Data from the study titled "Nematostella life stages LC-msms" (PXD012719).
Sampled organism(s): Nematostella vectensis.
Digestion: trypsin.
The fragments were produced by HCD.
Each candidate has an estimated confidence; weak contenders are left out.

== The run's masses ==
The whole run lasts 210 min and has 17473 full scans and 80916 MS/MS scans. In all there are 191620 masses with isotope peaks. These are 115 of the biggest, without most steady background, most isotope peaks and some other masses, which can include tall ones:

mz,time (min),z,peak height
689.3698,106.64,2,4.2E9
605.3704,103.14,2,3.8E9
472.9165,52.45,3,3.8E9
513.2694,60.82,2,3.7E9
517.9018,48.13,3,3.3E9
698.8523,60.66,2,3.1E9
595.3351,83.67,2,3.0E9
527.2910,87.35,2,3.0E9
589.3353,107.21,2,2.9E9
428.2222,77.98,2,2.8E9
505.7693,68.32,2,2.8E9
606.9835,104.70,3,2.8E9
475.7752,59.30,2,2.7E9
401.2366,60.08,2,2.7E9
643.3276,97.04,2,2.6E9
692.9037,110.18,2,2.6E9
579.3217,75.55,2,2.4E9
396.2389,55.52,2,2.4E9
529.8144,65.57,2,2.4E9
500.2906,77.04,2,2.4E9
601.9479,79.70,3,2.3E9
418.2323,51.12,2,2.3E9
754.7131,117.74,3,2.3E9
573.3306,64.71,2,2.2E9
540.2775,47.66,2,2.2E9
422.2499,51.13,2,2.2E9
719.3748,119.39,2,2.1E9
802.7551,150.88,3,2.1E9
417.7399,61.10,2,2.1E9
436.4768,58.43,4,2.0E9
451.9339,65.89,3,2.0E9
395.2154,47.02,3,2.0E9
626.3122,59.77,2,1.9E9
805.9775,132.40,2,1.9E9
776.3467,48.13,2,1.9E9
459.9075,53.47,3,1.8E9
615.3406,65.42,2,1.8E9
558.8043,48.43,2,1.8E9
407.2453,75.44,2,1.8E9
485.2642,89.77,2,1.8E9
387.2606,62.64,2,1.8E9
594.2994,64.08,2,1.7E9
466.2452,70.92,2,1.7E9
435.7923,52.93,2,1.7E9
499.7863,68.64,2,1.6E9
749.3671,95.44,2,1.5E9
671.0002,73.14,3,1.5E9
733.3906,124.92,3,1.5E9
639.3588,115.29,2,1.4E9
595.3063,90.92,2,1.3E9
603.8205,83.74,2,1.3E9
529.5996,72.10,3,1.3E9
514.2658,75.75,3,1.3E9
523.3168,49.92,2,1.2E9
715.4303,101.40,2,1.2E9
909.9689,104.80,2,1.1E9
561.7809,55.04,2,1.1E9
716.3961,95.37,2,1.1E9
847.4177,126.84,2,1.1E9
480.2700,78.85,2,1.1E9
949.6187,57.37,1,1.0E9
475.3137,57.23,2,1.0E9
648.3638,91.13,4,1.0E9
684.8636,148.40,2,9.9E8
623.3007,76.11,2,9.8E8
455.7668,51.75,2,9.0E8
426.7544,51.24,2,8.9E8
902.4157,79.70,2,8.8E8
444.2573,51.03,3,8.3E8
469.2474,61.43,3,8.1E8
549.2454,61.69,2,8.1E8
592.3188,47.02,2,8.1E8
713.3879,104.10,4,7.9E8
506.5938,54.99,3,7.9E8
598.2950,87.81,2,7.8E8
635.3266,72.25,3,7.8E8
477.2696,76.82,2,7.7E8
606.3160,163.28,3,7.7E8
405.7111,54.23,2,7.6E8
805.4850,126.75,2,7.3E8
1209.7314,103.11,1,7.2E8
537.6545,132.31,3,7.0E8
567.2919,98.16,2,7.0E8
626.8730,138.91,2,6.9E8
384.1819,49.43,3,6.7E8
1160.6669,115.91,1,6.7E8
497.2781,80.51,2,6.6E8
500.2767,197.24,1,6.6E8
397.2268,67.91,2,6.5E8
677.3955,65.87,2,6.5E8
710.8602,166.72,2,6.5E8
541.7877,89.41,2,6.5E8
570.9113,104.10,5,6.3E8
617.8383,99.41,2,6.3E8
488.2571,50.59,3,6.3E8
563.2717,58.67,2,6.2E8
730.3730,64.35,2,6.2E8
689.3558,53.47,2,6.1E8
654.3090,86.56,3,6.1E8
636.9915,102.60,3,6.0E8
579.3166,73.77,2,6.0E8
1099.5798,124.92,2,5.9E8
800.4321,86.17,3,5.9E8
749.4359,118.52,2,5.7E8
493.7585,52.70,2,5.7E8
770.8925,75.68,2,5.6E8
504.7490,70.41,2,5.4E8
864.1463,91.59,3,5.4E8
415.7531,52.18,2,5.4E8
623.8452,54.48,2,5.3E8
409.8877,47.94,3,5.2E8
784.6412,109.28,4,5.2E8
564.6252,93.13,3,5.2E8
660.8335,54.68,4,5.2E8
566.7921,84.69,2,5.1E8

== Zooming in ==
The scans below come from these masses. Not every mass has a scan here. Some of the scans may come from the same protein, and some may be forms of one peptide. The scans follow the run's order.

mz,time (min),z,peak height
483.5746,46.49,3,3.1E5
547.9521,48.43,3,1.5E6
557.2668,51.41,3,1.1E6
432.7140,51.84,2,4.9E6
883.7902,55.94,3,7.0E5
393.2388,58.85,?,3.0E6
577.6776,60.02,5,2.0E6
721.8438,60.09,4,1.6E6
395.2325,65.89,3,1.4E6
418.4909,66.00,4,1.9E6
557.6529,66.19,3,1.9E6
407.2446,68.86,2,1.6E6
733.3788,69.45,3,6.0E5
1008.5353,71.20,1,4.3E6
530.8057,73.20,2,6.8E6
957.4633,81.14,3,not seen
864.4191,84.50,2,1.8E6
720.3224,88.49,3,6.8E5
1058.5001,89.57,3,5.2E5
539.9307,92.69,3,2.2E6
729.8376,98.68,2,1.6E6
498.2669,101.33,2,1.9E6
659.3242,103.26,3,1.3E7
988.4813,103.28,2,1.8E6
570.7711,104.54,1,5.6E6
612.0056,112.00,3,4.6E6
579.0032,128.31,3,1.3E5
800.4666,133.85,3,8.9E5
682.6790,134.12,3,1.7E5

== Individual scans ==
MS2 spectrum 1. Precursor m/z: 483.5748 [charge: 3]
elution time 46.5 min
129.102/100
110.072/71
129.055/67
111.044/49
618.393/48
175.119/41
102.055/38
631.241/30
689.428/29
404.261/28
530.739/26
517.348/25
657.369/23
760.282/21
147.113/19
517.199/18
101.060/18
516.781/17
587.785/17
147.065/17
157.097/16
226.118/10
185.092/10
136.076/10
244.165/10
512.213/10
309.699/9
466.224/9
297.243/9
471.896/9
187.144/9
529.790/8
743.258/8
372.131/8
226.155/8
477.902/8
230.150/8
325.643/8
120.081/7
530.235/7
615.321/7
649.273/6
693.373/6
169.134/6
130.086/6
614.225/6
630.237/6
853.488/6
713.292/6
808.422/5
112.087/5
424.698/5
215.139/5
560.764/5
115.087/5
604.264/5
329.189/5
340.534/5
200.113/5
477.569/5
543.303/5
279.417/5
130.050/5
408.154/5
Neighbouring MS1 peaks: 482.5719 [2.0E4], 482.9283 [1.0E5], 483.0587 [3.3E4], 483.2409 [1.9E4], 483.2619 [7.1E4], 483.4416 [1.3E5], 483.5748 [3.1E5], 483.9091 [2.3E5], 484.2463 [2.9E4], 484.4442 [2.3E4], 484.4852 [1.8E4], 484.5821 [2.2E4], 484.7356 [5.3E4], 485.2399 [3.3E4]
Explained peaks:
m/z 102.055: imm E
m/z 112.087: imm R-NH3
m/z 175.119: y1+
m/z 200.113: b1+
m/z 309.699: y5++
m/z 372.131: b6-NH3++
m/z 404.261: y3+
m/z 477.569: parent-H2O+++
m/z 477.902: parent-NH3+++
m/z 517.199: b4+
m/z 517.348: y4+
m/z 618.393: y5+
m/z 631.241: b5+
m/z 689.428: y6+
m/z 743.258: b6-NH3+
m/z 760.282: b6+
Best match: [Carbamyl]-RSDDNEATLTKR
Confidence in the match: 0.80
Source protein: Adenylate kinase (NEMVEDRAFT_v1g140375, A7T0G9), if the peptide is right

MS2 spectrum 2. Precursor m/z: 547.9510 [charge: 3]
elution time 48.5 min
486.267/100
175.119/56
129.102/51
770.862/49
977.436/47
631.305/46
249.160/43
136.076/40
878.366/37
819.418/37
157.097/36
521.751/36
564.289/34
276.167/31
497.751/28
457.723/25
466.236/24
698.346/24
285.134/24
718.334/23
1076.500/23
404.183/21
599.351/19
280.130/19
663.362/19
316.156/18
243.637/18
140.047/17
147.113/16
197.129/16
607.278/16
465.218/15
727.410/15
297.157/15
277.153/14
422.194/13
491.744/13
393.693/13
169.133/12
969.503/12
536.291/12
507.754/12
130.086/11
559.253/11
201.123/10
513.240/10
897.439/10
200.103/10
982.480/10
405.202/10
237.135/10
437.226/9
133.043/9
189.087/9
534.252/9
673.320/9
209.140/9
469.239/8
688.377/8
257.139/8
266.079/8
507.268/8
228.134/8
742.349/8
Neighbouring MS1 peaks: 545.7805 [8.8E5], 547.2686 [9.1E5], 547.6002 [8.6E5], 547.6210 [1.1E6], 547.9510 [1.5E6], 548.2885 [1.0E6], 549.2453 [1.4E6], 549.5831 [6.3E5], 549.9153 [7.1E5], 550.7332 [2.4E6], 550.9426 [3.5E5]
Explained peaks:
m/z 175.119: y1+
m/z 243.637: y4++
m/z 257.139: a2+
m/z 280.130: b4++
m/z 285.134: b2+
m/z 393.693: b6++
m/z 404.183: b3-H2O+
m/z 422.194: b3+
m/z 457.723: b7++
m/z 469.239: y4-NH3+
m/z 486.267: y4+
m/z 513.240: b8-NH3++
m/z 521.751: b8++
m/z 559.253: b4+
m/z 599.351: y5+
m/z 727.410: y6+
m/z 969.503: y8+
Best match: HFHHLNQQIPVDR selected as M+1
Confidence in the match: 0.99
Source protein: Glycerol-3-phosphate dehydrogenase (NEMVEDRAFT_v1g246617, A7SPN7)

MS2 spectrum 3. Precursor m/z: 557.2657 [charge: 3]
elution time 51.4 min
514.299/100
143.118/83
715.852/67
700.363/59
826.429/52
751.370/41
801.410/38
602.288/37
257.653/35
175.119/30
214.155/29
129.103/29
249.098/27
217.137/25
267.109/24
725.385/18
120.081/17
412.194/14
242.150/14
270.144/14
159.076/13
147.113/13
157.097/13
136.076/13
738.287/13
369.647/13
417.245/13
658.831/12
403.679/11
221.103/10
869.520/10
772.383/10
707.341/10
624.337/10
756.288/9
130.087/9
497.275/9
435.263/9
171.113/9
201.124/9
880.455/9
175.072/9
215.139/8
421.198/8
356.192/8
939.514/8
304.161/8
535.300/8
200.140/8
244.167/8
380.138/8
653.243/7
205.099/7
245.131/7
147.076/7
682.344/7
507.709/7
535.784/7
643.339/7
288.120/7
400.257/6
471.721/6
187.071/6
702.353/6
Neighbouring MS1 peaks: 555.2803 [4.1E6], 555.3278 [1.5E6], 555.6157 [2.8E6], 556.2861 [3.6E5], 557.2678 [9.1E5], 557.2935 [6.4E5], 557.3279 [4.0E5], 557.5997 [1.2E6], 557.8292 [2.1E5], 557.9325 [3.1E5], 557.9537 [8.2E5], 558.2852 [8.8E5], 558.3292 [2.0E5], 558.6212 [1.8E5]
Explained peaks:
m/z 175.119: y1+
m/z 249.098: b2-H2O+
m/z 257.653: y4++
m/z 267.109: b2+
m/z 288.120: internal TGE
m/z 304.161: y2+
m/z 369.647: b6-H2O++
m/z 380.138: b3-H2O+
m/z 417.245: y3+
m/z 497.275: y4-NH3+
m/z 514.299: y4+
m/z 643.339: y5+
m/z 700.363: y6+
m/z 738.287: b6-H2O+
m/z 801.410: y7+
Best match: EHMKDDITGEPLER
Confidence in the match: 0.99
Source protein: Adenylate kinase (NEMVEDRAFT_v1g140375, A7T0G9)

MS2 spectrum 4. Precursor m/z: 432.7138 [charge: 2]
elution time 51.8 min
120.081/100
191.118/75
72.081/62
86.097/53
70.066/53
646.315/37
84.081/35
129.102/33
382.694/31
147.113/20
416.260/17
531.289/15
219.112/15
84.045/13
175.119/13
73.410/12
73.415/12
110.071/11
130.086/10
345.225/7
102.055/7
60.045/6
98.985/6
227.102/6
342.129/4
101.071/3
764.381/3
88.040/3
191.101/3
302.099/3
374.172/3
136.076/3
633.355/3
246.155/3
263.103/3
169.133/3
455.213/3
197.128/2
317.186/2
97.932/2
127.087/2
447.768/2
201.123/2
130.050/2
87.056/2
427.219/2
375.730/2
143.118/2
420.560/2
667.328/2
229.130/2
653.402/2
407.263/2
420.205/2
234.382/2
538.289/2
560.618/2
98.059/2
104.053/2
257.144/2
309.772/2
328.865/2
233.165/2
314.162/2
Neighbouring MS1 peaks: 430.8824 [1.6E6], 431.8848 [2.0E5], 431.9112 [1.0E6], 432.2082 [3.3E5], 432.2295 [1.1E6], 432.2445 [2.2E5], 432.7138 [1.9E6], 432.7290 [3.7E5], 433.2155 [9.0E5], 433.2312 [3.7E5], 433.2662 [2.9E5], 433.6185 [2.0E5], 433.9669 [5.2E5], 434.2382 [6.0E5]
Explained peaks:
m/z 72.081: imm V
m/z 88.040: imm D
m/z 120.081: imm F
m/z 175.119: y1+
m/z 191.118: a2+
m/z 219.112: b2+
m/z 229.130: y2-NH3+
m/z 246.155: y2+
m/z 257.144: y5-H2O++
m/z 263.103: internal FD
m/z 302.099: internal DDA
m/z 345.225: y3+
m/z 416.260: y4+
m/z 531.289: y5+
m/z 646.315: y6+
Best match: AFDDAVAR
Confidence in the match: 0.99
Source protein: Adenylate kinase (NEMVEDRAFT_v1g140375, A7T0G9)

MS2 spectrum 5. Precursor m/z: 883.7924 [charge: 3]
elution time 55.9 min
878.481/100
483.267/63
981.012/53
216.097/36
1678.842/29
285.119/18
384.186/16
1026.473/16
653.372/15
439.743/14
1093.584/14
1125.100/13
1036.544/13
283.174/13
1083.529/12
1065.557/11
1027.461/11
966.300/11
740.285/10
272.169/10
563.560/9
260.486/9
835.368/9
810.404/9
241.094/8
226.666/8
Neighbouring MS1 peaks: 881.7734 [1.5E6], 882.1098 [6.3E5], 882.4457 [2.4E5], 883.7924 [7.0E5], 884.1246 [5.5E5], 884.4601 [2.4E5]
Explained peaks:
m/z 216.097: b2+
m/z 272.169: y2+
m/z 283.174: internal PGK
m/z 285.119: b3-H2O+
m/z 384.186: b4-H2O+
m/z 439.743: y8++
m/z 483.267: y4+
m/z 653.372: y6+
m/z 878.481: y8+
m/z 981.012: y20++
m/z 1036.544: y10+
m/z 1093.584: y11+
m/z 1678.842: y17+
Best match: NTSVSSLPGKPASQTTGSAPQAVPNPR
Confidence in the match: 0.90
Source protein: LsmAD domain-containing protein (NEMVEDRAFT_v1g243962, A7SAG3)

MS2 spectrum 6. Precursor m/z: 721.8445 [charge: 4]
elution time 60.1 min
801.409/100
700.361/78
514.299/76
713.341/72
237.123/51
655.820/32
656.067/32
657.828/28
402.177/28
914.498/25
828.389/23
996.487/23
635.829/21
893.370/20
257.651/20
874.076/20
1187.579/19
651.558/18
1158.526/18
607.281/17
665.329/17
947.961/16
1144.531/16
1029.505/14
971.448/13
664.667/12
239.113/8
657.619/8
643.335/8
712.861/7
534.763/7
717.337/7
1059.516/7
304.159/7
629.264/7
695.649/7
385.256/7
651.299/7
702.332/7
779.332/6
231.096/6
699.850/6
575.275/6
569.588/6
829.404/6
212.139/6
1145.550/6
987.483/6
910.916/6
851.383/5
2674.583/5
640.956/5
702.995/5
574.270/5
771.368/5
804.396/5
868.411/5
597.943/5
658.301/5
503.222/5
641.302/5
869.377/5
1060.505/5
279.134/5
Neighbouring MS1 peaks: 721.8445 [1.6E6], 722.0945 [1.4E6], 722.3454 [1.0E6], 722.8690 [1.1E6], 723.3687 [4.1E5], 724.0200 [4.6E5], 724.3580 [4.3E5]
Against scan 3, this peptide measures about 1214.57 Da heavier. Recurring here: that scan's y2+, y4+, y4++, y5+, y6+ and y7+.
Explained peaks:
m/z 231.096: internal TE
m/z 237.123: a2+
m/z 239.113: internal HT
m/z 257.651: y4++
m/z 304.159: y2+
m/z 402.177: b3+
m/z 503.222: b4+
m/z 514.299: y4+
m/z 643.335: y5+
m/z 657.619: b16+++
m/z 664.667: y17+++
m/z 700.361: y6+
m/z 702.332: y12++
m/z 717.337: parent-H2O++++
m/z 779.332: b6+
m/z 801.409: y7+
m/z 828.389: y21+++
m/z 874.076: y22+++
m/z 893.370: b7+
m/z 914.498: y8+
m/z 947.961: y16++
m/z 987.483: y17-H2O++
m/z 996.487: y17++
m/z 1029.505: y9+
m/z 1144.531: y10+
Best match: TYHTEFNPPKEHMKDDITGEPLER
Confidence in the match: 0.99
Source protein: Adenylate kinase (NEMVEDRAFT_v1g140375, A7T0G9)

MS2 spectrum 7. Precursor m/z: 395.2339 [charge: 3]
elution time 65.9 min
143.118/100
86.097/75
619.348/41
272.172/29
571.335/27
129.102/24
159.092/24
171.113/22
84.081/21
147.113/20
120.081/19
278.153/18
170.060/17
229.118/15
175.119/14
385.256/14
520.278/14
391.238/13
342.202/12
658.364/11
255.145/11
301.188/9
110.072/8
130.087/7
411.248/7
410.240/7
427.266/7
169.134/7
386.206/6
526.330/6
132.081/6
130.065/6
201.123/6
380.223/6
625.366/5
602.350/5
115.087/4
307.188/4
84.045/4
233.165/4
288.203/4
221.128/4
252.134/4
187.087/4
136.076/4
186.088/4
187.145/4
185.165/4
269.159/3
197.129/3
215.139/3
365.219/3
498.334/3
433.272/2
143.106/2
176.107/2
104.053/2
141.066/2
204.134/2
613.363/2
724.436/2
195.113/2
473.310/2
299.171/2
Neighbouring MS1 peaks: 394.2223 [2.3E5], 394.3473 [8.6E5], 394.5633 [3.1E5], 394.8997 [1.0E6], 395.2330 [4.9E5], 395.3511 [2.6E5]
Explained peaks:
m/z 84.045: imm Q-NH3
m/z 84.081: imm K-NH3
m/z 86.097: imm L/I
m/z 159.092: imm W
m/z 175.119: y1+
m/z 255.145: y2-NH3+
m/z 272.172: y2+
m/z 299.171: internal IGQ
m/z 307.188: b6++
m/z 385.256: y3+
m/z 410.240: b4-NH3+
m/z 427.266: b4+
m/z 526.330: b5+
m/z 571.335: y4+
m/z 613.363: b6+
m/z 658.364: y5+
Best match: KIGQVSWIPR
Confidence in the match: 0.90
Source protein: CS domain-containing protein (NEMVEDRAFT_v1g245344, A7SHP9)

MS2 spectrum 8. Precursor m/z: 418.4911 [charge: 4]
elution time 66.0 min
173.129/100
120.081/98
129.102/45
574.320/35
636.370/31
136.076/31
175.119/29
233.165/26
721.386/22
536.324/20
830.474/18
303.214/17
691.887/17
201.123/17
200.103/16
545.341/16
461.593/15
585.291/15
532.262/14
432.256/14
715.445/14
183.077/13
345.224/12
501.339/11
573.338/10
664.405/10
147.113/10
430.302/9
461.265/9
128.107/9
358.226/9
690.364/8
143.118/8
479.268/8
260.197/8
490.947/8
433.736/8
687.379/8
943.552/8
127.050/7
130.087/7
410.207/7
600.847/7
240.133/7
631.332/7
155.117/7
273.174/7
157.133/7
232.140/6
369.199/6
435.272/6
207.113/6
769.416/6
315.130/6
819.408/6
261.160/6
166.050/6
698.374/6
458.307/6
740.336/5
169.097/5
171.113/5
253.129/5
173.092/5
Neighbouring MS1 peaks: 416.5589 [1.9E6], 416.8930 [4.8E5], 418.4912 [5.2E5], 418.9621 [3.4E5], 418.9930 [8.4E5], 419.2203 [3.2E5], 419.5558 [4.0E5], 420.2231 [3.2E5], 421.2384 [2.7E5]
Explained peaks:
m/z 173.129: a2+
m/z 175.119: y1+
m/z 201.123: b2+
m/z 273.174: y4++
m/z 303.214: y2+
m/z 358.226: y6++
m/z 432.256: y3+
m/z 490.947: y13+++
m/z 536.324: y9++
m/z 545.341: y4+
m/z 600.847: y10++
m/z 636.370: y11++
m/z 691.887: y12-NH3++
m/z 715.445: y6+
m/z 830.474: y7+
m/z 943.552: y8+
Best match: TVAQAEKLDGLLEKR
Confidence in the match: 0.99
Source protein: Adenylate kinase (NEMVEDRAFT_v1g140375, A7T0G9)

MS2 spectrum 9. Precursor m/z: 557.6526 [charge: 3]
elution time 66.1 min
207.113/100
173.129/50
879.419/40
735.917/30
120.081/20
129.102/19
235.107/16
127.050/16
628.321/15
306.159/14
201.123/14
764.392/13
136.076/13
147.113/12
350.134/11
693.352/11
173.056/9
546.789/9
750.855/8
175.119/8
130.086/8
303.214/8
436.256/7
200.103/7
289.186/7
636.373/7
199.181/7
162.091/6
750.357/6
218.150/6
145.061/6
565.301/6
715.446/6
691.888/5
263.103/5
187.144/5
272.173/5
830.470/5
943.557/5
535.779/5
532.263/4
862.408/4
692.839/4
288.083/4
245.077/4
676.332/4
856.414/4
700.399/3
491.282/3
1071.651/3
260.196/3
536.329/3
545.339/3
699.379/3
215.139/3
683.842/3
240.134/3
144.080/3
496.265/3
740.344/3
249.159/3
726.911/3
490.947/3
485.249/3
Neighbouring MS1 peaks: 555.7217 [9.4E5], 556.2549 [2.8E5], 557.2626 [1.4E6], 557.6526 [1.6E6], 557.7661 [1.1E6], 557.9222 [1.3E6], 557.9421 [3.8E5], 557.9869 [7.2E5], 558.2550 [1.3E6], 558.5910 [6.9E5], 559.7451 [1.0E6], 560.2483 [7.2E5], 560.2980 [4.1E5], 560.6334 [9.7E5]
Same neutral mass as scan 8, at another charge and at about the same time. Shared peaks include that scan's y2+, y4+, y6+, y7+, y8+, y9++, y11++ and y13+++.
Explained peaks:
m/z 173.129: a2+
m/z 175.119: y1+
m/z 201.123: b2+
m/z 303.214: y2+
m/z 490.947: y13+++
m/z 491.282: y13+++ iso1
m/z 536.329: y9++
m/z 545.339: y4+
m/z 636.373: y11++
m/z 691.888: y12-NH3++
m/z 700.399: y12++
m/z 715.446: y6+
m/z 726.911: y13-H2O++
m/z 735.917: y13++
m/z 830.470: y7+
m/z 943.557: y8+
m/z 1071.651: y9+
Best match: TVAQAEKLDGLLEKR
Confidence in the match: 0.99
Source protein: Adenylate kinase (NEMVEDRAFT_v1g140375, A7T0G9)

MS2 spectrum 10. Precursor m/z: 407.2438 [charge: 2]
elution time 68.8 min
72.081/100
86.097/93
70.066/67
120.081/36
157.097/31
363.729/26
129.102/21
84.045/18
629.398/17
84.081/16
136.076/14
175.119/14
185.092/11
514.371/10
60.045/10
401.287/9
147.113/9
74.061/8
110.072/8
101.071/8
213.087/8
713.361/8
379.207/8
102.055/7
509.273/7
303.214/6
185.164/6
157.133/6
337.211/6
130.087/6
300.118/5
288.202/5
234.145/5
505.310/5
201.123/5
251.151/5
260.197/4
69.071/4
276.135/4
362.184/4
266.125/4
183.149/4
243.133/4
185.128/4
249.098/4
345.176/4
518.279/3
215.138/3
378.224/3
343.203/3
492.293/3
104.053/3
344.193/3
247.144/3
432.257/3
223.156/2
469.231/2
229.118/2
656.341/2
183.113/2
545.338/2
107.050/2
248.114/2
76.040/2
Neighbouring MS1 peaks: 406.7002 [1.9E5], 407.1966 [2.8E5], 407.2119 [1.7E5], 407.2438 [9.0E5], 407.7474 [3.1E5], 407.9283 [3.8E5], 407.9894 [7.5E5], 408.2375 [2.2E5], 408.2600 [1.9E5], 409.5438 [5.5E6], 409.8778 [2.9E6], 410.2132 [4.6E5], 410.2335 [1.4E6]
Explained peaks:
m/z 60.045: a1+
m/z 70.066: imm P
m/z 86.097: imm L/I
m/z 157.097: a2+
m/z 175.119: y1+
m/z 185.092: b2+
m/z 201.123: internal DL-CO
m/z 213.087: internal PD
m/z 229.118: internal DL
m/z 288.202: y2+
m/z 300.118: b3+
m/z 363.729: y6++
m/z 401.287: y3+
m/z 514.371: y4+
m/z 629.398: y5+
Best match: SPDLLLR
Confidence in the match: 0.98
Source protein: CS domain-containing protein (NEMVEDRAFT_v1g245344, A7SHP9)

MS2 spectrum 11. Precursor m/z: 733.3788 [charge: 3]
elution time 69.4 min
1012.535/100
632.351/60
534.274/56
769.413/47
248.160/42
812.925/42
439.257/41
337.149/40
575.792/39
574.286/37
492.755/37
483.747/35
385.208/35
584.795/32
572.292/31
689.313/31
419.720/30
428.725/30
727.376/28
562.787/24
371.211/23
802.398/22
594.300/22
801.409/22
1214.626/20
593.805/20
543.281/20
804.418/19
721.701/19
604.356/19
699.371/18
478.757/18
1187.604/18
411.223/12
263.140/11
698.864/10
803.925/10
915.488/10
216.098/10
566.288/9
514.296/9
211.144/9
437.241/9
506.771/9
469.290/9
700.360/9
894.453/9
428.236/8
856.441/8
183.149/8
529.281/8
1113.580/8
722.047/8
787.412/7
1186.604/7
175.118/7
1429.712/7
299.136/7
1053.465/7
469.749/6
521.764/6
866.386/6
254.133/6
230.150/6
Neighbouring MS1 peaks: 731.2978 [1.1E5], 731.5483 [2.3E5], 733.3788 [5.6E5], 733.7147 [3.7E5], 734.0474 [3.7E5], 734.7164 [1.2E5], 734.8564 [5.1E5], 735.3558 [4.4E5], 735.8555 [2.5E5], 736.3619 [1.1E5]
Explained peaks:
m/z 183.149: internal PL-CO
m/z 211.144: internal PL
m/z 216.098: internal SQ
m/z 230.150: y2-H2O+
m/z 248.160: y2+
m/z 385.208: b6++
m/z 411.223: y3+
m/z 419.720: b7-H2O++
m/z 428.725: b7++
m/z 439.257: internal PLID
m/z 469.290: b4+
m/z 483.747: b8-H2O++
m/z 492.755: b8++
m/z 506.771: y8++
m/z 534.274: b9-H2O++
m/z 543.281: b9++
m/z 574.286: y4+
m/z 584.795: b10-H2O++
m/z 593.805: b10++
m/z 604.356: a5+
m/z 632.351: b5+
m/z 689.313: y5+
m/z 698.864: b12++
m/z 727.376: parent-H2O+++
m/z 769.413: b6+
m/z 802.398: y6+
m/z 803.925: b14-H2O++
m/z 804.418: b14-NH3++
m/z 812.925: b14++
m/z 856.441: b7+
m/z 894.453: b15++
m/z 915.488: y7+
m/z 1012.535: y8+
m/z 1113.580: y9+
m/z 1186.604: b10+
m/z 1214.626: y10+
m/z 1429.712: y12+
Best match: RLQAYHSQTTPLIDYYTK
Confidence in the match: 0.99
Source protein: Adenylate kinase (NEMVEDRAFT_v1g140375, A7T0G9)

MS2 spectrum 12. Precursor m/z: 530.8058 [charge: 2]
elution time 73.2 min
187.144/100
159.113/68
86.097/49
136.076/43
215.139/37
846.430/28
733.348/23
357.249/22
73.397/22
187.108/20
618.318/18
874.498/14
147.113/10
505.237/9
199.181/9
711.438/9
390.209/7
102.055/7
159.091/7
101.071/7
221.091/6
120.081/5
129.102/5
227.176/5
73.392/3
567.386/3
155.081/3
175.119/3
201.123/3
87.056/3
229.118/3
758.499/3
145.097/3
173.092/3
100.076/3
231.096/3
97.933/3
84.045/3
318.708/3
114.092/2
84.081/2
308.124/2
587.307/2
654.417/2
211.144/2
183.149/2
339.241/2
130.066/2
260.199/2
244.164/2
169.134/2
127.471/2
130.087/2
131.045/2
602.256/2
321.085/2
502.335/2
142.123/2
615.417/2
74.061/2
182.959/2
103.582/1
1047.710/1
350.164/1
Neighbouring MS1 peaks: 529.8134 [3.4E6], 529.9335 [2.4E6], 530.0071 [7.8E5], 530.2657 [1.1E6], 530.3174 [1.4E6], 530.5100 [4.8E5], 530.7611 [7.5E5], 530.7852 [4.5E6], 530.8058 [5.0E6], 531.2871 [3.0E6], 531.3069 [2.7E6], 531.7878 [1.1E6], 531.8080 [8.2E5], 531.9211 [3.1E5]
Explained peaks:
m/z 84.081: imm K-NH3
m/z 86.097: imm L/I
m/z 129.102: y1-H2O+
m/z 130.087: y1-NH3+
m/z 136.076: imm Y
m/z 147.113: y1+
m/z 159.113: a2+
m/z 183.149: internal PI-CO
m/z 187.108: b2+
m/z 211.144: internal PI
m/z 221.091: internal YG
m/z 260.199: y2+
m/z 308.124: internal YGS
m/z 318.708: y6-H2O++
m/z 339.241: y3-H2O+
m/z 350.164: b3+
m/z 357.249: y3+
m/z 567.386: y5+
m/z 654.417: y6+
m/z 711.438: y7+
m/z 874.498: y8+
Best match: SVYGSPIPLK
Confidence in the match: 0.99
Source protein: Proteasome subunit alpha type (NEMVEDRAFT_v1g235516, A7SIA2)

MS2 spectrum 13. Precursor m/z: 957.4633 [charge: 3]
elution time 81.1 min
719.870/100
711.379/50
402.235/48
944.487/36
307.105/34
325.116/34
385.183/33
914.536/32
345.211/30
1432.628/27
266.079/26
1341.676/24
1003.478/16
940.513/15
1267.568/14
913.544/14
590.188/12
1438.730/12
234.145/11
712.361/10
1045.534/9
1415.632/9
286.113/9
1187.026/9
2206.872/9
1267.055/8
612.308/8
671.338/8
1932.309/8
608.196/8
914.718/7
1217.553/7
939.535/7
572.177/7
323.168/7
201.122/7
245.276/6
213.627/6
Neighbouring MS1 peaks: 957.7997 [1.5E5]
Explained peaks:
m/z 201.122: internal IS
m/z 234.145: y2+
m/z 323.168: internal PPQ
m/z 402.235: y4+
m/z 671.338: y13++
m/z 719.870: y14++
m/z 944.487: y9+
m/z 1003.478: b19-H2O++
m/z 1045.534: y10+
m/z 1217.553: b11+
m/z 1341.676: y13+
m/z 1415.632: b13-NH3+
m/z 1432.628: b13+
m/z 1438.730: y14+
Best match: SEEKEGEISLDTNPPQATPLNSMPASK
Confidence in the match: 0.90
Source protein: LsmAD domain-containing protein (NEMVEDRAFT_v1g243962, A7SAG3)

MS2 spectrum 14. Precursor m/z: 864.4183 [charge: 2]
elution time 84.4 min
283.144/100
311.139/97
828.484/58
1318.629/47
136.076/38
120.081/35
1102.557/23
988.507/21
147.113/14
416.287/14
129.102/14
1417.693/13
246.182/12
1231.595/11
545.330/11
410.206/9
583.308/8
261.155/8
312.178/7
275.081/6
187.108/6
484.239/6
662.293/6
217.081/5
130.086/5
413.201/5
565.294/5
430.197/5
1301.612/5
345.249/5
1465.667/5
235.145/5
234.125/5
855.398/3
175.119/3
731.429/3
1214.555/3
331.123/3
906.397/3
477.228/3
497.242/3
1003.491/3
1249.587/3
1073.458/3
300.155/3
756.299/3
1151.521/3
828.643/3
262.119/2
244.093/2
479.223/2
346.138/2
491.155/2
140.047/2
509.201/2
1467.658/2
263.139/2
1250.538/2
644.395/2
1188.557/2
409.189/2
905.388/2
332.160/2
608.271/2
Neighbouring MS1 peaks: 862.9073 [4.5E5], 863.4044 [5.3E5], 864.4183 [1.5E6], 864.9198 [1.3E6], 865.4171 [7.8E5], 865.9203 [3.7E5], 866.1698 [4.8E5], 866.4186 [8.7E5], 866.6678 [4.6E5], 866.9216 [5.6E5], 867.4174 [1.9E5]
Explained peaks:
m/z 120.081: imm F
m/z 129.102: y1-H2O+
m/z 130.086: y1-NH3+
m/z 136.076: imm Y
m/z 147.113: y1+
m/z 187.108: internal VS
m/z 217.081: internal SE
m/z 235.145: internal YV-CO
m/z 244.093: internal EN
m/z 246.182: y2+
m/z 263.139: internal YV
m/z 275.081: internal NC[Carbamidomethyl]
m/z 283.144: a2+
m/z 300.155: internal VEA
m/z 311.139: b2+
m/z 331.123: internal SEN
m/z 345.249: y3+
m/z 410.206: b3+
m/z 413.201: internal PSVE
m/z 416.287: y4+
m/z 479.223: b4-H2O+
m/z 484.239: internal PSVEA
m/z 491.155: internal SENC[Carbamidomethyl]
m/z 497.242: b4+
m/z 545.330: y5+
m/z 583.308: internal PSVEAV
m/z 608.271: b5-H2O+
m/z 644.395: y6+
m/z 731.429: y7+
m/z 828.484: y8+
m/z 988.507: y9+
m/z 1102.557: y10+
m/z 1214.555: y11-NH3+
m/z 1231.595: y11+
m/z 1301.612: y12-NH3+
m/z 1318.629: y12+
m/z 1417.693: y13+
Best match: FYVSENC[Carbamidomethyl]PSVEAVVK
Confidence in the match: 0.99
Source protein: CS domain-containing protein (NEMVEDRAFT_v1g245344, A7SHP9)

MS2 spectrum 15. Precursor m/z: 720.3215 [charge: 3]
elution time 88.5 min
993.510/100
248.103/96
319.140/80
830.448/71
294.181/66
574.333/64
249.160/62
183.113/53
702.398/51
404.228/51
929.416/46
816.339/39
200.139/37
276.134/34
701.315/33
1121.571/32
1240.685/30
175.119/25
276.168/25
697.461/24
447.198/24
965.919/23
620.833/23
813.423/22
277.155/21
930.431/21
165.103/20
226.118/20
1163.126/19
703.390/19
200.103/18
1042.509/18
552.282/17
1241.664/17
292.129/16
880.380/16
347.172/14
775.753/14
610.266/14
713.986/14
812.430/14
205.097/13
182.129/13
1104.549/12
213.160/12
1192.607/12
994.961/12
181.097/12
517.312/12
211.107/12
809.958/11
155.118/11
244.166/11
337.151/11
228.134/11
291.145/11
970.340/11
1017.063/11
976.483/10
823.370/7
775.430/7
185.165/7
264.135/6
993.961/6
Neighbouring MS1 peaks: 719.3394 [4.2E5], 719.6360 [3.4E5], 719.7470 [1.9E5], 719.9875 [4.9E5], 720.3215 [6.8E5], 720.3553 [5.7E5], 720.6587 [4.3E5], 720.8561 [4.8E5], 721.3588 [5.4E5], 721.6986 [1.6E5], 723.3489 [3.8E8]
Explained peaks:
m/z 200.139: a2+
m/z 211.107: b2-NH3+
m/z 228.134: b2+
m/z 277.155: y2-NH3+
m/z 294.181: y2+
m/z 701.315: y5+
m/z 713.986: parent-H2O+++
m/z 816.339: y6+
m/z 880.380: y14++
m/z 929.416: y7+
m/z 965.919: y16++
m/z 970.340: b9-H2O+
m/z 1042.509: y8+
Best match: QVGNDDDEDKILDYEDFK selected as M+1
Confidence in the match: 0.90
Source protein: CS domain-containing protein (NEMVEDRAFT_v1g245344, A7SHP9)

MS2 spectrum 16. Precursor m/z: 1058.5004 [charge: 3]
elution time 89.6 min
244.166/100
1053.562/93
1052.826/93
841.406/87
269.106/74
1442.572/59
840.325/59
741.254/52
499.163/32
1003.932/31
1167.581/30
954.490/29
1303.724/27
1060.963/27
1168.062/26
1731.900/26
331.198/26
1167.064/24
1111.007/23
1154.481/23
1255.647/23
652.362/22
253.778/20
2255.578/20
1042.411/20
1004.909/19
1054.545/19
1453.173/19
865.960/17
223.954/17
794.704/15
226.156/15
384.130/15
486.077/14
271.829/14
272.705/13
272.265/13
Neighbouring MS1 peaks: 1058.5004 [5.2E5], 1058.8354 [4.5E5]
Explained peaks:
m/z 226.156: y2-H2O+
m/z 244.166: y2+
m/z 269.106: b2+
m/z 331.198: y3+
m/z 384.130: b3+
m/z 499.163: b4+
m/z 652.362: y11++
m/z 741.254: b6+
m/z 840.325: b7+
m/z 841.406: y7+
m/z 865.960: y16++
m/z 954.490: y8+
m/z 1003.932: b18++
m/z 1053.562: y9+
m/z 1154.481: b10+
m/z 1167.064: y21++
m/z 1303.724: y11+
m/z 1442.572: b12+
Best match: HMDDNQVSNIC[Carbamidomethyl]QPSSGVHIVLPSYYSPK selected as M+1
Confidence in the match: 0.98
Source protein: Glycerol-3-phosphate dehydrogenase (NEMVEDRAFT_v1g246617, A7SPN7)

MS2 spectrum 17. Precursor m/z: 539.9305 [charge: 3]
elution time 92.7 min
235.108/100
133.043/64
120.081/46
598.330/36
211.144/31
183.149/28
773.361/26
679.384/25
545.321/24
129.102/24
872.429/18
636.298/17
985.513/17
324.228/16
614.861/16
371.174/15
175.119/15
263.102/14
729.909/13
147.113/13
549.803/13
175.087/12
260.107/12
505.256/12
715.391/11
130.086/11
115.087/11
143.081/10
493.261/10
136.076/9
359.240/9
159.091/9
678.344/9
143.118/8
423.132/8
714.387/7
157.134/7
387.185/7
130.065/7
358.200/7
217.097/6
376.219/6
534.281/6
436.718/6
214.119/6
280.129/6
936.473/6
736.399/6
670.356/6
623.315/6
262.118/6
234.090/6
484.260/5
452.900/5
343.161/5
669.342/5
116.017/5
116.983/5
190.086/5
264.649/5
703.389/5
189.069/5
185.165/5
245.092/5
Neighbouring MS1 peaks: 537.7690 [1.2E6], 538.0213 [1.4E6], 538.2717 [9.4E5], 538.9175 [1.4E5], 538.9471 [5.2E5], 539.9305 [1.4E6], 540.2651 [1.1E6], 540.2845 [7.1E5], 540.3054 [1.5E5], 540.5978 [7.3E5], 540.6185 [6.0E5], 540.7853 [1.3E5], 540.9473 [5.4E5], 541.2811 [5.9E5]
Explained peaks:
m/z 120.081: imm F
m/z 129.102: y1-H2O+
m/z 130.086: y1-NH3+
m/z 133.043: imm C(cam)
m/z 147.113: y1+
m/z 183.149: internal PL-CO
m/z 211.144: internal PL
m/z 235.108: a2+
m/z 245.092: b2-H2O+
m/z 263.102: b2+
m/z 324.228: internal PLL
m/z 371.174: internal C[Carbamidomethyl]PL
m/z 376.219: y3+
m/z 387.185: y6++
m/z 423.132: b3+
m/z 436.718: y7++
m/z 484.260: y8-H2O++
m/z 493.261: y8++
m/z 505.256: y4+
m/z 549.803: y9++
m/z 598.330: y10++
m/z 636.298: y5+
m/z 669.342: y11-H2O++
m/z 678.344: y11++
m/z 773.361: y6+
m/z 872.429: y7+
m/z 985.513: y8+
Best match: DFC[Carbamidomethyl]PLLVHMETQK
Confidence in the match: 0.99
Source protein: CS domain-containing protein (NEMVEDRAFT_v1g245344, A7SHP9)

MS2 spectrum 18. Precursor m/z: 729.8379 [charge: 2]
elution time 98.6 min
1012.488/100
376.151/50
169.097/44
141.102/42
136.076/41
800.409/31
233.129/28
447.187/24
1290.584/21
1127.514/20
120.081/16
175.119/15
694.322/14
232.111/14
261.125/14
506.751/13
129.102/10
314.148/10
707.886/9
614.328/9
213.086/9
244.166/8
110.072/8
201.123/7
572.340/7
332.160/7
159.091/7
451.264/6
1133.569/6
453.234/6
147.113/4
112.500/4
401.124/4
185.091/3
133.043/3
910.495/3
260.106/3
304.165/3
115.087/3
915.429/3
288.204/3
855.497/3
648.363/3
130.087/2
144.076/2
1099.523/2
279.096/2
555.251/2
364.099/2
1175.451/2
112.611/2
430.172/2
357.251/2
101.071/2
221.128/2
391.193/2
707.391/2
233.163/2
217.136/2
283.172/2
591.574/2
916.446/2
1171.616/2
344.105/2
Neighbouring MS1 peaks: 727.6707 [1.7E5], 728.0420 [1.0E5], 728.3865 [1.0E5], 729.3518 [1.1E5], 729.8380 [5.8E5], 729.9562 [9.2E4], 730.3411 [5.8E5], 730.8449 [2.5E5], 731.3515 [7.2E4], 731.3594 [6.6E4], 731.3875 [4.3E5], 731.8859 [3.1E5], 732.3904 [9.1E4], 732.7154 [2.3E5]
Explained peaks:
m/z 136.076: imm Y
m/z 141.102: a2+
m/z 159.091: imm W
m/z 169.097: b2+
m/z 175.119: y1+
m/z 185.091: internal DP-CO
m/z 213.086: internal DP
m/z 233.129: internal PY-CO
m/z 261.125: internal PY
m/z 279.096: internal YD
m/z 288.204: y2+
m/z 304.165: a3+
m/z 314.148: b3-H2O+
m/z 332.160: b3+
m/z 376.151: internal PYD
m/z 447.187: b4+
m/z 451.264: y3+
m/z 506.751: y7++
m/z 555.251: y8-H2O++
m/z 614.328: y4+
m/z 694.322: y10++
m/z 800.409: y5+
m/z 915.429: y6+
m/z 1012.488: y7+
m/z 1127.514: y8+
m/z 1290.584: y9+
Best match: APYDPDWYYIR
Confidence in the match: 0.99
Source protein: 40S ribosomal protein S19 (NEMVEDRAFT_v1g172396, A7SN77)

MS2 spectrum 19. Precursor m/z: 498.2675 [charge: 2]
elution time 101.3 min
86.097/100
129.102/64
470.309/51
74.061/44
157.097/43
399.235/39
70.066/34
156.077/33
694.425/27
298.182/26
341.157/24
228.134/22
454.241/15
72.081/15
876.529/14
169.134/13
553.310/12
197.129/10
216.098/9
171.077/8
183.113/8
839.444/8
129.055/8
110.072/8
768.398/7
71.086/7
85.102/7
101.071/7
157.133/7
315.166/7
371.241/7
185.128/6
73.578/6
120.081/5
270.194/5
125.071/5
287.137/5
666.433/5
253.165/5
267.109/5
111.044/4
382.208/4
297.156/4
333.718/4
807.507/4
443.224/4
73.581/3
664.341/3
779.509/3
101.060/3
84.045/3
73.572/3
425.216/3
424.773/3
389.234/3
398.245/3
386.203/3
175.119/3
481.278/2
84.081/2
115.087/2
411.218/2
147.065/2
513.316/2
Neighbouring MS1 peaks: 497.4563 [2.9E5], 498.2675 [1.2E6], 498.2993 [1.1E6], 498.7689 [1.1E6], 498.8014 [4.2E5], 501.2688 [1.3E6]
Explained peaks:
m/z 72.081: imm V
m/z 84.045: imm Q-NH3
m/z 86.097: imm L/I
m/z 101.071: imm Q
m/z 110.072: imm H
m/z 129.102: a1+
m/z 156.077: y1+
m/z 157.097: b1+
m/z 216.098: internal SQ
m/z 228.134: b2+
m/z 267.109: y2-NH3+
m/z 287.137: internal ASQ
m/z 297.156: b3-H2O+
m/z 315.166: b3+
m/z 341.157: y3+
m/z 386.203: internal ASQV
m/z 411.218: y8-H2O++
m/z 425.216: b4-H2O+
m/z 443.224: b4+
m/z 454.241: y4+
m/z 553.310: y5+
m/z 664.341: y6-NH3+
m/z 768.398: y7+
m/z 839.444: y8+
Best match: [Carbamyl]-IASQVLGQH
Confidence in the match: 0.90
Source protein: 40S ribosomal protein S19 (NEMVEDRAFT_v1g172396, A7SN77)

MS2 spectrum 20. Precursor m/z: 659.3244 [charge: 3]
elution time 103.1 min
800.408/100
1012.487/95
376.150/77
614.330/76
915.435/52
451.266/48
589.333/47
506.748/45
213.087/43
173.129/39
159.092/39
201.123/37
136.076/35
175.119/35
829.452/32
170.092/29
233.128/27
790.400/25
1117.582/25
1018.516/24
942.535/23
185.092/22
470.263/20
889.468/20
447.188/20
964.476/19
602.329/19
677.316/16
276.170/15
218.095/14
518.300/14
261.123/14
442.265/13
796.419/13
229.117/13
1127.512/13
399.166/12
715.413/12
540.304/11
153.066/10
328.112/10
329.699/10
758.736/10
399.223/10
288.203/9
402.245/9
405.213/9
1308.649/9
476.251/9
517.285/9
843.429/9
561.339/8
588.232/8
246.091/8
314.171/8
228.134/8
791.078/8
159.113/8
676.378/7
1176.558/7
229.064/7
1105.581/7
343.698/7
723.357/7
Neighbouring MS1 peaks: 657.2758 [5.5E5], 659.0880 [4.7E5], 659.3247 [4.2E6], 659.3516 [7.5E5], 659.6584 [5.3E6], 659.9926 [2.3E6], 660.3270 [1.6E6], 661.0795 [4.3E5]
Compared with scan 18, the neutral mass is about 517.29 Da heavier. Recurring here: scan 18's y2+, y3+, y4+, y5+, y6+, y7+, y7++ and y8+. Moved by the same mass: that scan's b4+ to 964.476 (b8+ here).
Explained peaks:
m/z 136.076: imm Y
m/z 159.092: imm W
m/z 175.119: y1+
m/z 185.092: internal DP-CO
m/z 213.087: internal DP
m/z 233.128: internal PY-CO
m/z 261.123: internal PY
m/z 276.170: b2+
m/z 288.203: y2+
m/z 314.171: internal ELA
m/z 328.112: internal DPD
m/z 343.698: b6++
m/z 376.150: internal PYD
m/z 399.166: internal PDW
m/z 405.213: b3+
m/z 442.265: internal KELA
m/z 447.188: internal APYD
m/z 451.266: y3+
m/z 506.748: y7++
m/z 518.300: b4+
m/z 561.339: a5+
m/z 588.232: internal PYDPD
m/z 589.333: b5+
m/z 614.330: y4+
m/z 800.408: y5+
m/z 915.435: y6+
m/z 964.476: b8+
m/z 1012.487: y7+
m/z 1127.512: y8+
m/z 1176.558: b10+
Best match: FKELAPYDPDWYYIR
Confidence in the match: 0.99
Source protein: 40S ribosomal protein S19 (NEMVEDRAFT_v1g172396, A7SN77)
Probably co-isolated: TVVEVLC[Carbamidomethyl]WGVR [z=2] - b2+ 201.123, y4+ 517.285, y5+ 677.316, y6+ 790.400, y7+ 889.468, y8+ 1018.516, y9+ 1117.582

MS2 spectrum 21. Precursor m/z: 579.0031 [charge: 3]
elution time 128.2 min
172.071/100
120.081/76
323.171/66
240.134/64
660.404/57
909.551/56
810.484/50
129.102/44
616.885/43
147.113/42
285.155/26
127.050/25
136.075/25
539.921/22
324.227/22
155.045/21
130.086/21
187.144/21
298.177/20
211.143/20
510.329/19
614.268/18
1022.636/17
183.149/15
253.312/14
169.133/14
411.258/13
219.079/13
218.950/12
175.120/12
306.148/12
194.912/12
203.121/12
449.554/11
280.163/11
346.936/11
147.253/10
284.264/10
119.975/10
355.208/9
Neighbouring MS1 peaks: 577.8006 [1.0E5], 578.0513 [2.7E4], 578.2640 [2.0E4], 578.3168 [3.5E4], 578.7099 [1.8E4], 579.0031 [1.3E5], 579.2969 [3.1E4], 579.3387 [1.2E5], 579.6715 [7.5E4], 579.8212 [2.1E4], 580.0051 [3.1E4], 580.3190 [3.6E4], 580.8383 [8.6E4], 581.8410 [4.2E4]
Explained peaks:
m/z 129.102: y1-H2O+
m/z 130.086: y1-NH3+
m/z 147.113: y1+
m/z 155.045: b2-NH3+
m/z 172.071: b2+
m/z 183.149: internal PL-CO
m/z 211.143: internal PL
m/z 219.079: internal MS
m/z 280.163: internal SPL-H2O
m/z 285.155: b3+
m/z 298.177: internal SPL
m/z 324.227: internal PLL
m/z 355.208: y3+
m/z 411.258: internal SPLL
m/z 616.885: y11++
m/z 660.404: y12++
m/z 810.484: y7+
m/z 909.551: y8+
m/z 1022.636: y9+
Best match: GNLMSPLLVLQTLAHK
Confidence in the match: 0.99
Source protein: RING-type domain-containing protein (NEMVEDRAFT_v1g208260, A7S847)

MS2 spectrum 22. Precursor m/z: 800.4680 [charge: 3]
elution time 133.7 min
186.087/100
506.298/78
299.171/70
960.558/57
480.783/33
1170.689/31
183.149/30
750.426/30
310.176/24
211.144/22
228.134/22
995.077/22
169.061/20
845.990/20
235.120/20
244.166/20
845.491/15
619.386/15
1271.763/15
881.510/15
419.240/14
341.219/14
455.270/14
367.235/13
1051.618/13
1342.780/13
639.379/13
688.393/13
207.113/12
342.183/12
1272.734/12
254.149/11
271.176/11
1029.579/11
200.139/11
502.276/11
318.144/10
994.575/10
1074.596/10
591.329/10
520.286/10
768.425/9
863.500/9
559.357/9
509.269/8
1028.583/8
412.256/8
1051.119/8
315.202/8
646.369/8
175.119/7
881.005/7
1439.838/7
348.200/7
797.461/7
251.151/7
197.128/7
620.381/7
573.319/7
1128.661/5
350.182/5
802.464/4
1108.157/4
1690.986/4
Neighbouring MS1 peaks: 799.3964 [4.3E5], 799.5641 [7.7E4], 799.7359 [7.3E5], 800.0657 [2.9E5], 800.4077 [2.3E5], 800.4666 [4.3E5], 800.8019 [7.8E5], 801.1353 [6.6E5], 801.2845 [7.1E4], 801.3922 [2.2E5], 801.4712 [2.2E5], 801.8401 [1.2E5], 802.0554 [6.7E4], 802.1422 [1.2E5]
Explained peaks:
m/z 169.061: b2-NH3+
m/z 183.149: internal PL-CO
m/z 186.087: b2+
m/z 197.128: internal PV
m/z 200.139: internal NL-CO
m/z 211.144: internal PL
m/z 228.134: internal NL
m/z 235.120: internal PH
m/z 251.151: internal HL
m/z 271.176: a3+
m/z 299.171: b3+
m/z 310.176: y2+
m/z 341.219: internal NLL
m/z 342.183: internal PIM
m/z 348.200: internal PHL
m/z 412.256: b4+
m/z 419.240: internal IAPH
m/z 455.270: internal LPIM
m/z 480.783: y8++
m/z 506.298: y4+
m/z 509.269: b5-NH3+
m/z 520.286: internal PHLAT
m/z 619.386: y5+
m/z 639.379: b6+
m/z 750.426: y6+
m/z 845.491: y15++
m/z 845.990: y15++ iso1
m/z 863.500: y7+
m/z 881.005: y16++
m/z 960.558: y8+
m/z 994.575: y18++
m/z 995.077: y18++ iso1
m/z 1051.119: y19++
m/z 1051.618: y19++ iso1
m/z 1128.661: b11+
m/z 1170.689: y10+
m/z 1342.780: y12+
m/z 1439.838: b14+
Best match: ANLLNIAPHLATPLPIMLPVYK
Confidence in the match: 0.99
Source protein: Glycerol-3-phosphate dehydrogenase (NEMVEDRAFT_v1g246617, A7SPN7)
Probably co-isolated: SFTFVIDDPSGNSFIENPLAPK [z=3] - y2+ 244.166, y3+ 315.202, y7+ 768.425, y8+ 881.510, y9+ 1028.583

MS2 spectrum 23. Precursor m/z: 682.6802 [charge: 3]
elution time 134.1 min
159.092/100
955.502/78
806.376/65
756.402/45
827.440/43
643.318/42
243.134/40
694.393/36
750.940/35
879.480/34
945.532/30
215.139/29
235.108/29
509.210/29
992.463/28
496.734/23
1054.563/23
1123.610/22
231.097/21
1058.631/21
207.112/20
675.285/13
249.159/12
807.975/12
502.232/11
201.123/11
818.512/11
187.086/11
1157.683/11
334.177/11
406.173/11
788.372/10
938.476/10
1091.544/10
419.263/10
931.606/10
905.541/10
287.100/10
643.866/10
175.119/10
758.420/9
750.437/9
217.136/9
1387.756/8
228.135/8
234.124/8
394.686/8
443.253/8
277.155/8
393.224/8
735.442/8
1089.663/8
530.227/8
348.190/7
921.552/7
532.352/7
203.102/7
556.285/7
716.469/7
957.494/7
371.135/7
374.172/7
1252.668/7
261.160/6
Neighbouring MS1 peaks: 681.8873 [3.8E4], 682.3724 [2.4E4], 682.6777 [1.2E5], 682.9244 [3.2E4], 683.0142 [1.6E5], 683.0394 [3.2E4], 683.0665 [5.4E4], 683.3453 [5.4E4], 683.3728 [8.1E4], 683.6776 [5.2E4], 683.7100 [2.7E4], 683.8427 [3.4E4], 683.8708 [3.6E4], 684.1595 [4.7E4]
Explained peaks:
m/z 159.092: imm W
m/z 175.119: y1+
m/z 201.123: internal SL
m/z 228.135: internal VQ
m/z 393.224: y3+
m/z 394.686: b8-H2O++
m/z 496.734: b9++
m/z 509.210: b5+
m/z 556.285: y4+
m/z 643.318: y5+
m/z 675.285: b7-H2O+
m/z 756.402: y6+
m/z 788.372: b8-H2O+
m/z 806.376: b8+
m/z 827.440: y7+
m/z 938.476: y8-NH3+
m/z 955.502: y8+
m/z 992.463: b9+
m/z 1054.563: y9+
Best match: HGAQDPSLWVQALSYFAR
Confidence in the match: 0.99
Source protein: RING-type domain-containing protein (NEMVEDRAFT_v1g208260, A7S847)
Probably co-isolated: GDNFLITEVLNDALLGSKK [z=3] - b3+ 287.100, y4+ 419.263, y7+ 716.469, y9+ 945.532, y11+ 1157.683

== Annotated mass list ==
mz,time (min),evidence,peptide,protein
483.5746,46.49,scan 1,[Carbamyl]-RSDDNEATLTKR (uncertain),"Adenylate kinase (A7T0G9), if the peptide is right"
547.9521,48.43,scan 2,HFHHLNQQIPVDR selected as M+1,Glycerol-3-phosphate dehydrogenase (A7SPN7)
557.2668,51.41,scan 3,EHMKDDITGEPLER,Adenylate kinase (A7T0G9)
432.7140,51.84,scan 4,AFDDAVAR,Adenylate kinase (A7T0G9)
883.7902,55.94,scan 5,NTSVSSLPGKPASQTTGSAPQAVPNPR,LsmAD domain-containing protein (A7SAG3)
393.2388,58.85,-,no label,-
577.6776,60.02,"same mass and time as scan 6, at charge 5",TYHTEFNPPKEHMKDDITGEPLER,Adenylate kinase (A7T0G9)
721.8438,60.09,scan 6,TYHTEFNPPKEHMKDDITGEPLER,Adenylate kinase (A7T0G9)
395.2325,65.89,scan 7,KIGQVSWIPR,CS domain-containing protein (A7SHP9)
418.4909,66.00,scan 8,TVAQAEKLDGLLEKR,Adenylate kinase (A7T0G9)
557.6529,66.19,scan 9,TVAQAEKLDGLLEKR,Adenylate kinase (A7T0G9)
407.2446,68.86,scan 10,SPDLLLR,CS domain-containing protein (A7SHP9)
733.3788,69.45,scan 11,RLQAYHSQTTPLIDYYTK,Adenylate kinase (A7T0G9)
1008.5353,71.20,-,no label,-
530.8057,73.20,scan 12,SVYGSPIPLK,Proteasome subunit alpha type (A7SIA2)
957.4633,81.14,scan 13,SEEKEGEISLDTNPPQATPLNSMPASK,LsmAD domain-containing protein (A7SAG3)
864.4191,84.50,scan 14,FYVSENC[Carbamidomethyl]PSVEAVVK,CS domain-containing protein (A7SHP9)
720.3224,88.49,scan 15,QVGNDDDEDKILDYEDFK selected as M+1,CS domain-containing protein (A7SHP9)
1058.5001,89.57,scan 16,HMDDNQVSNIC[Carbamidomethyl]QPSSGVHIVLPSYYSPK selected as M+1,Glycerol-3-phosphate dehydrogenase (A7SPN7)
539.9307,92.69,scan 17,DFC[Carbamidomethyl]PLLVHMETQK,CS domain-containing protein (A7SHP9)
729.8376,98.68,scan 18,APYDPDWYYIR,40S ribosomal protein S19 (A7SN77)
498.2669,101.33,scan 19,[Carbamyl]-IASQVLGQH,40S ribosomal protein S19 (A7SN77)
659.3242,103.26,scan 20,FKELAPYDPDWYYIR,40S ribosomal protein S19 (A7SN77)
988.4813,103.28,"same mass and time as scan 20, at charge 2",FKELAPYDPDWYYIR,40S ribosomal protein S19 (A7SN77)
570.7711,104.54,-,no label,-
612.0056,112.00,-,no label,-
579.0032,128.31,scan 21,GNLMSPLLVLQTLAHK,RING-type domain-containing protein (A7S847)
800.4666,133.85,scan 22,ANLLNIAPHLATPLPIMLPVYK,Glycerol-3-phosphate dehydrogenase (A7SPN7)
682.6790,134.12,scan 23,HGAQDPSLWVQALSYFAR,RING-type domain-containing protein (A7S847)

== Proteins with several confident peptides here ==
- Scans 2, 16 and 22: 3 peptides of Glycerol-3-phosphate dehydrogenase (NEMVEDRAFT_v1g246617, A7SPN7). These scans cover residues 99-120, 256-283 and 663-675 of its 680 residues.
- Scans 3, 4, 6, 8, 9 and 11: 5 peptides of Adenylate kinase (NEMVEDRAFT_v1g140375, A7T0G9). These scans cover residues 102-116, 149-172, 184-201 and 224-231 of its 236 residues. Scan 1 may belong here too.
- Scans 5 and 13: 2 peptides of LsmAD domain-containing protein (NEMVEDRAFT_v1g243962, A7SAG3). These scans cover residues 368-421 of its 843 residues.
- Scans 7, 10, 14, 15 and 17: 5 peptides of CS domain-containing protein (NEMVEDRAFT_v1g245344, A7SHP9). These scans cover residues 100-106, 168-185, 423-435, 498-512 and 565-574 of its 815 residues.
- Scans 18, 19 and 20: 3 peptides of 40S ribosomal protein S19 (NEMVEDRAFT_v1g172396, A7SN77). These scans cover residues 43-57 and 135-143 of its 143 residues.
- Scans 21 and 23: 2 peptides of RING-type domain-containing protein (NEMVEDRAFT_v1g208260, A7S847). These scans cover residues 171-188 and 207-222 of its 373 residues.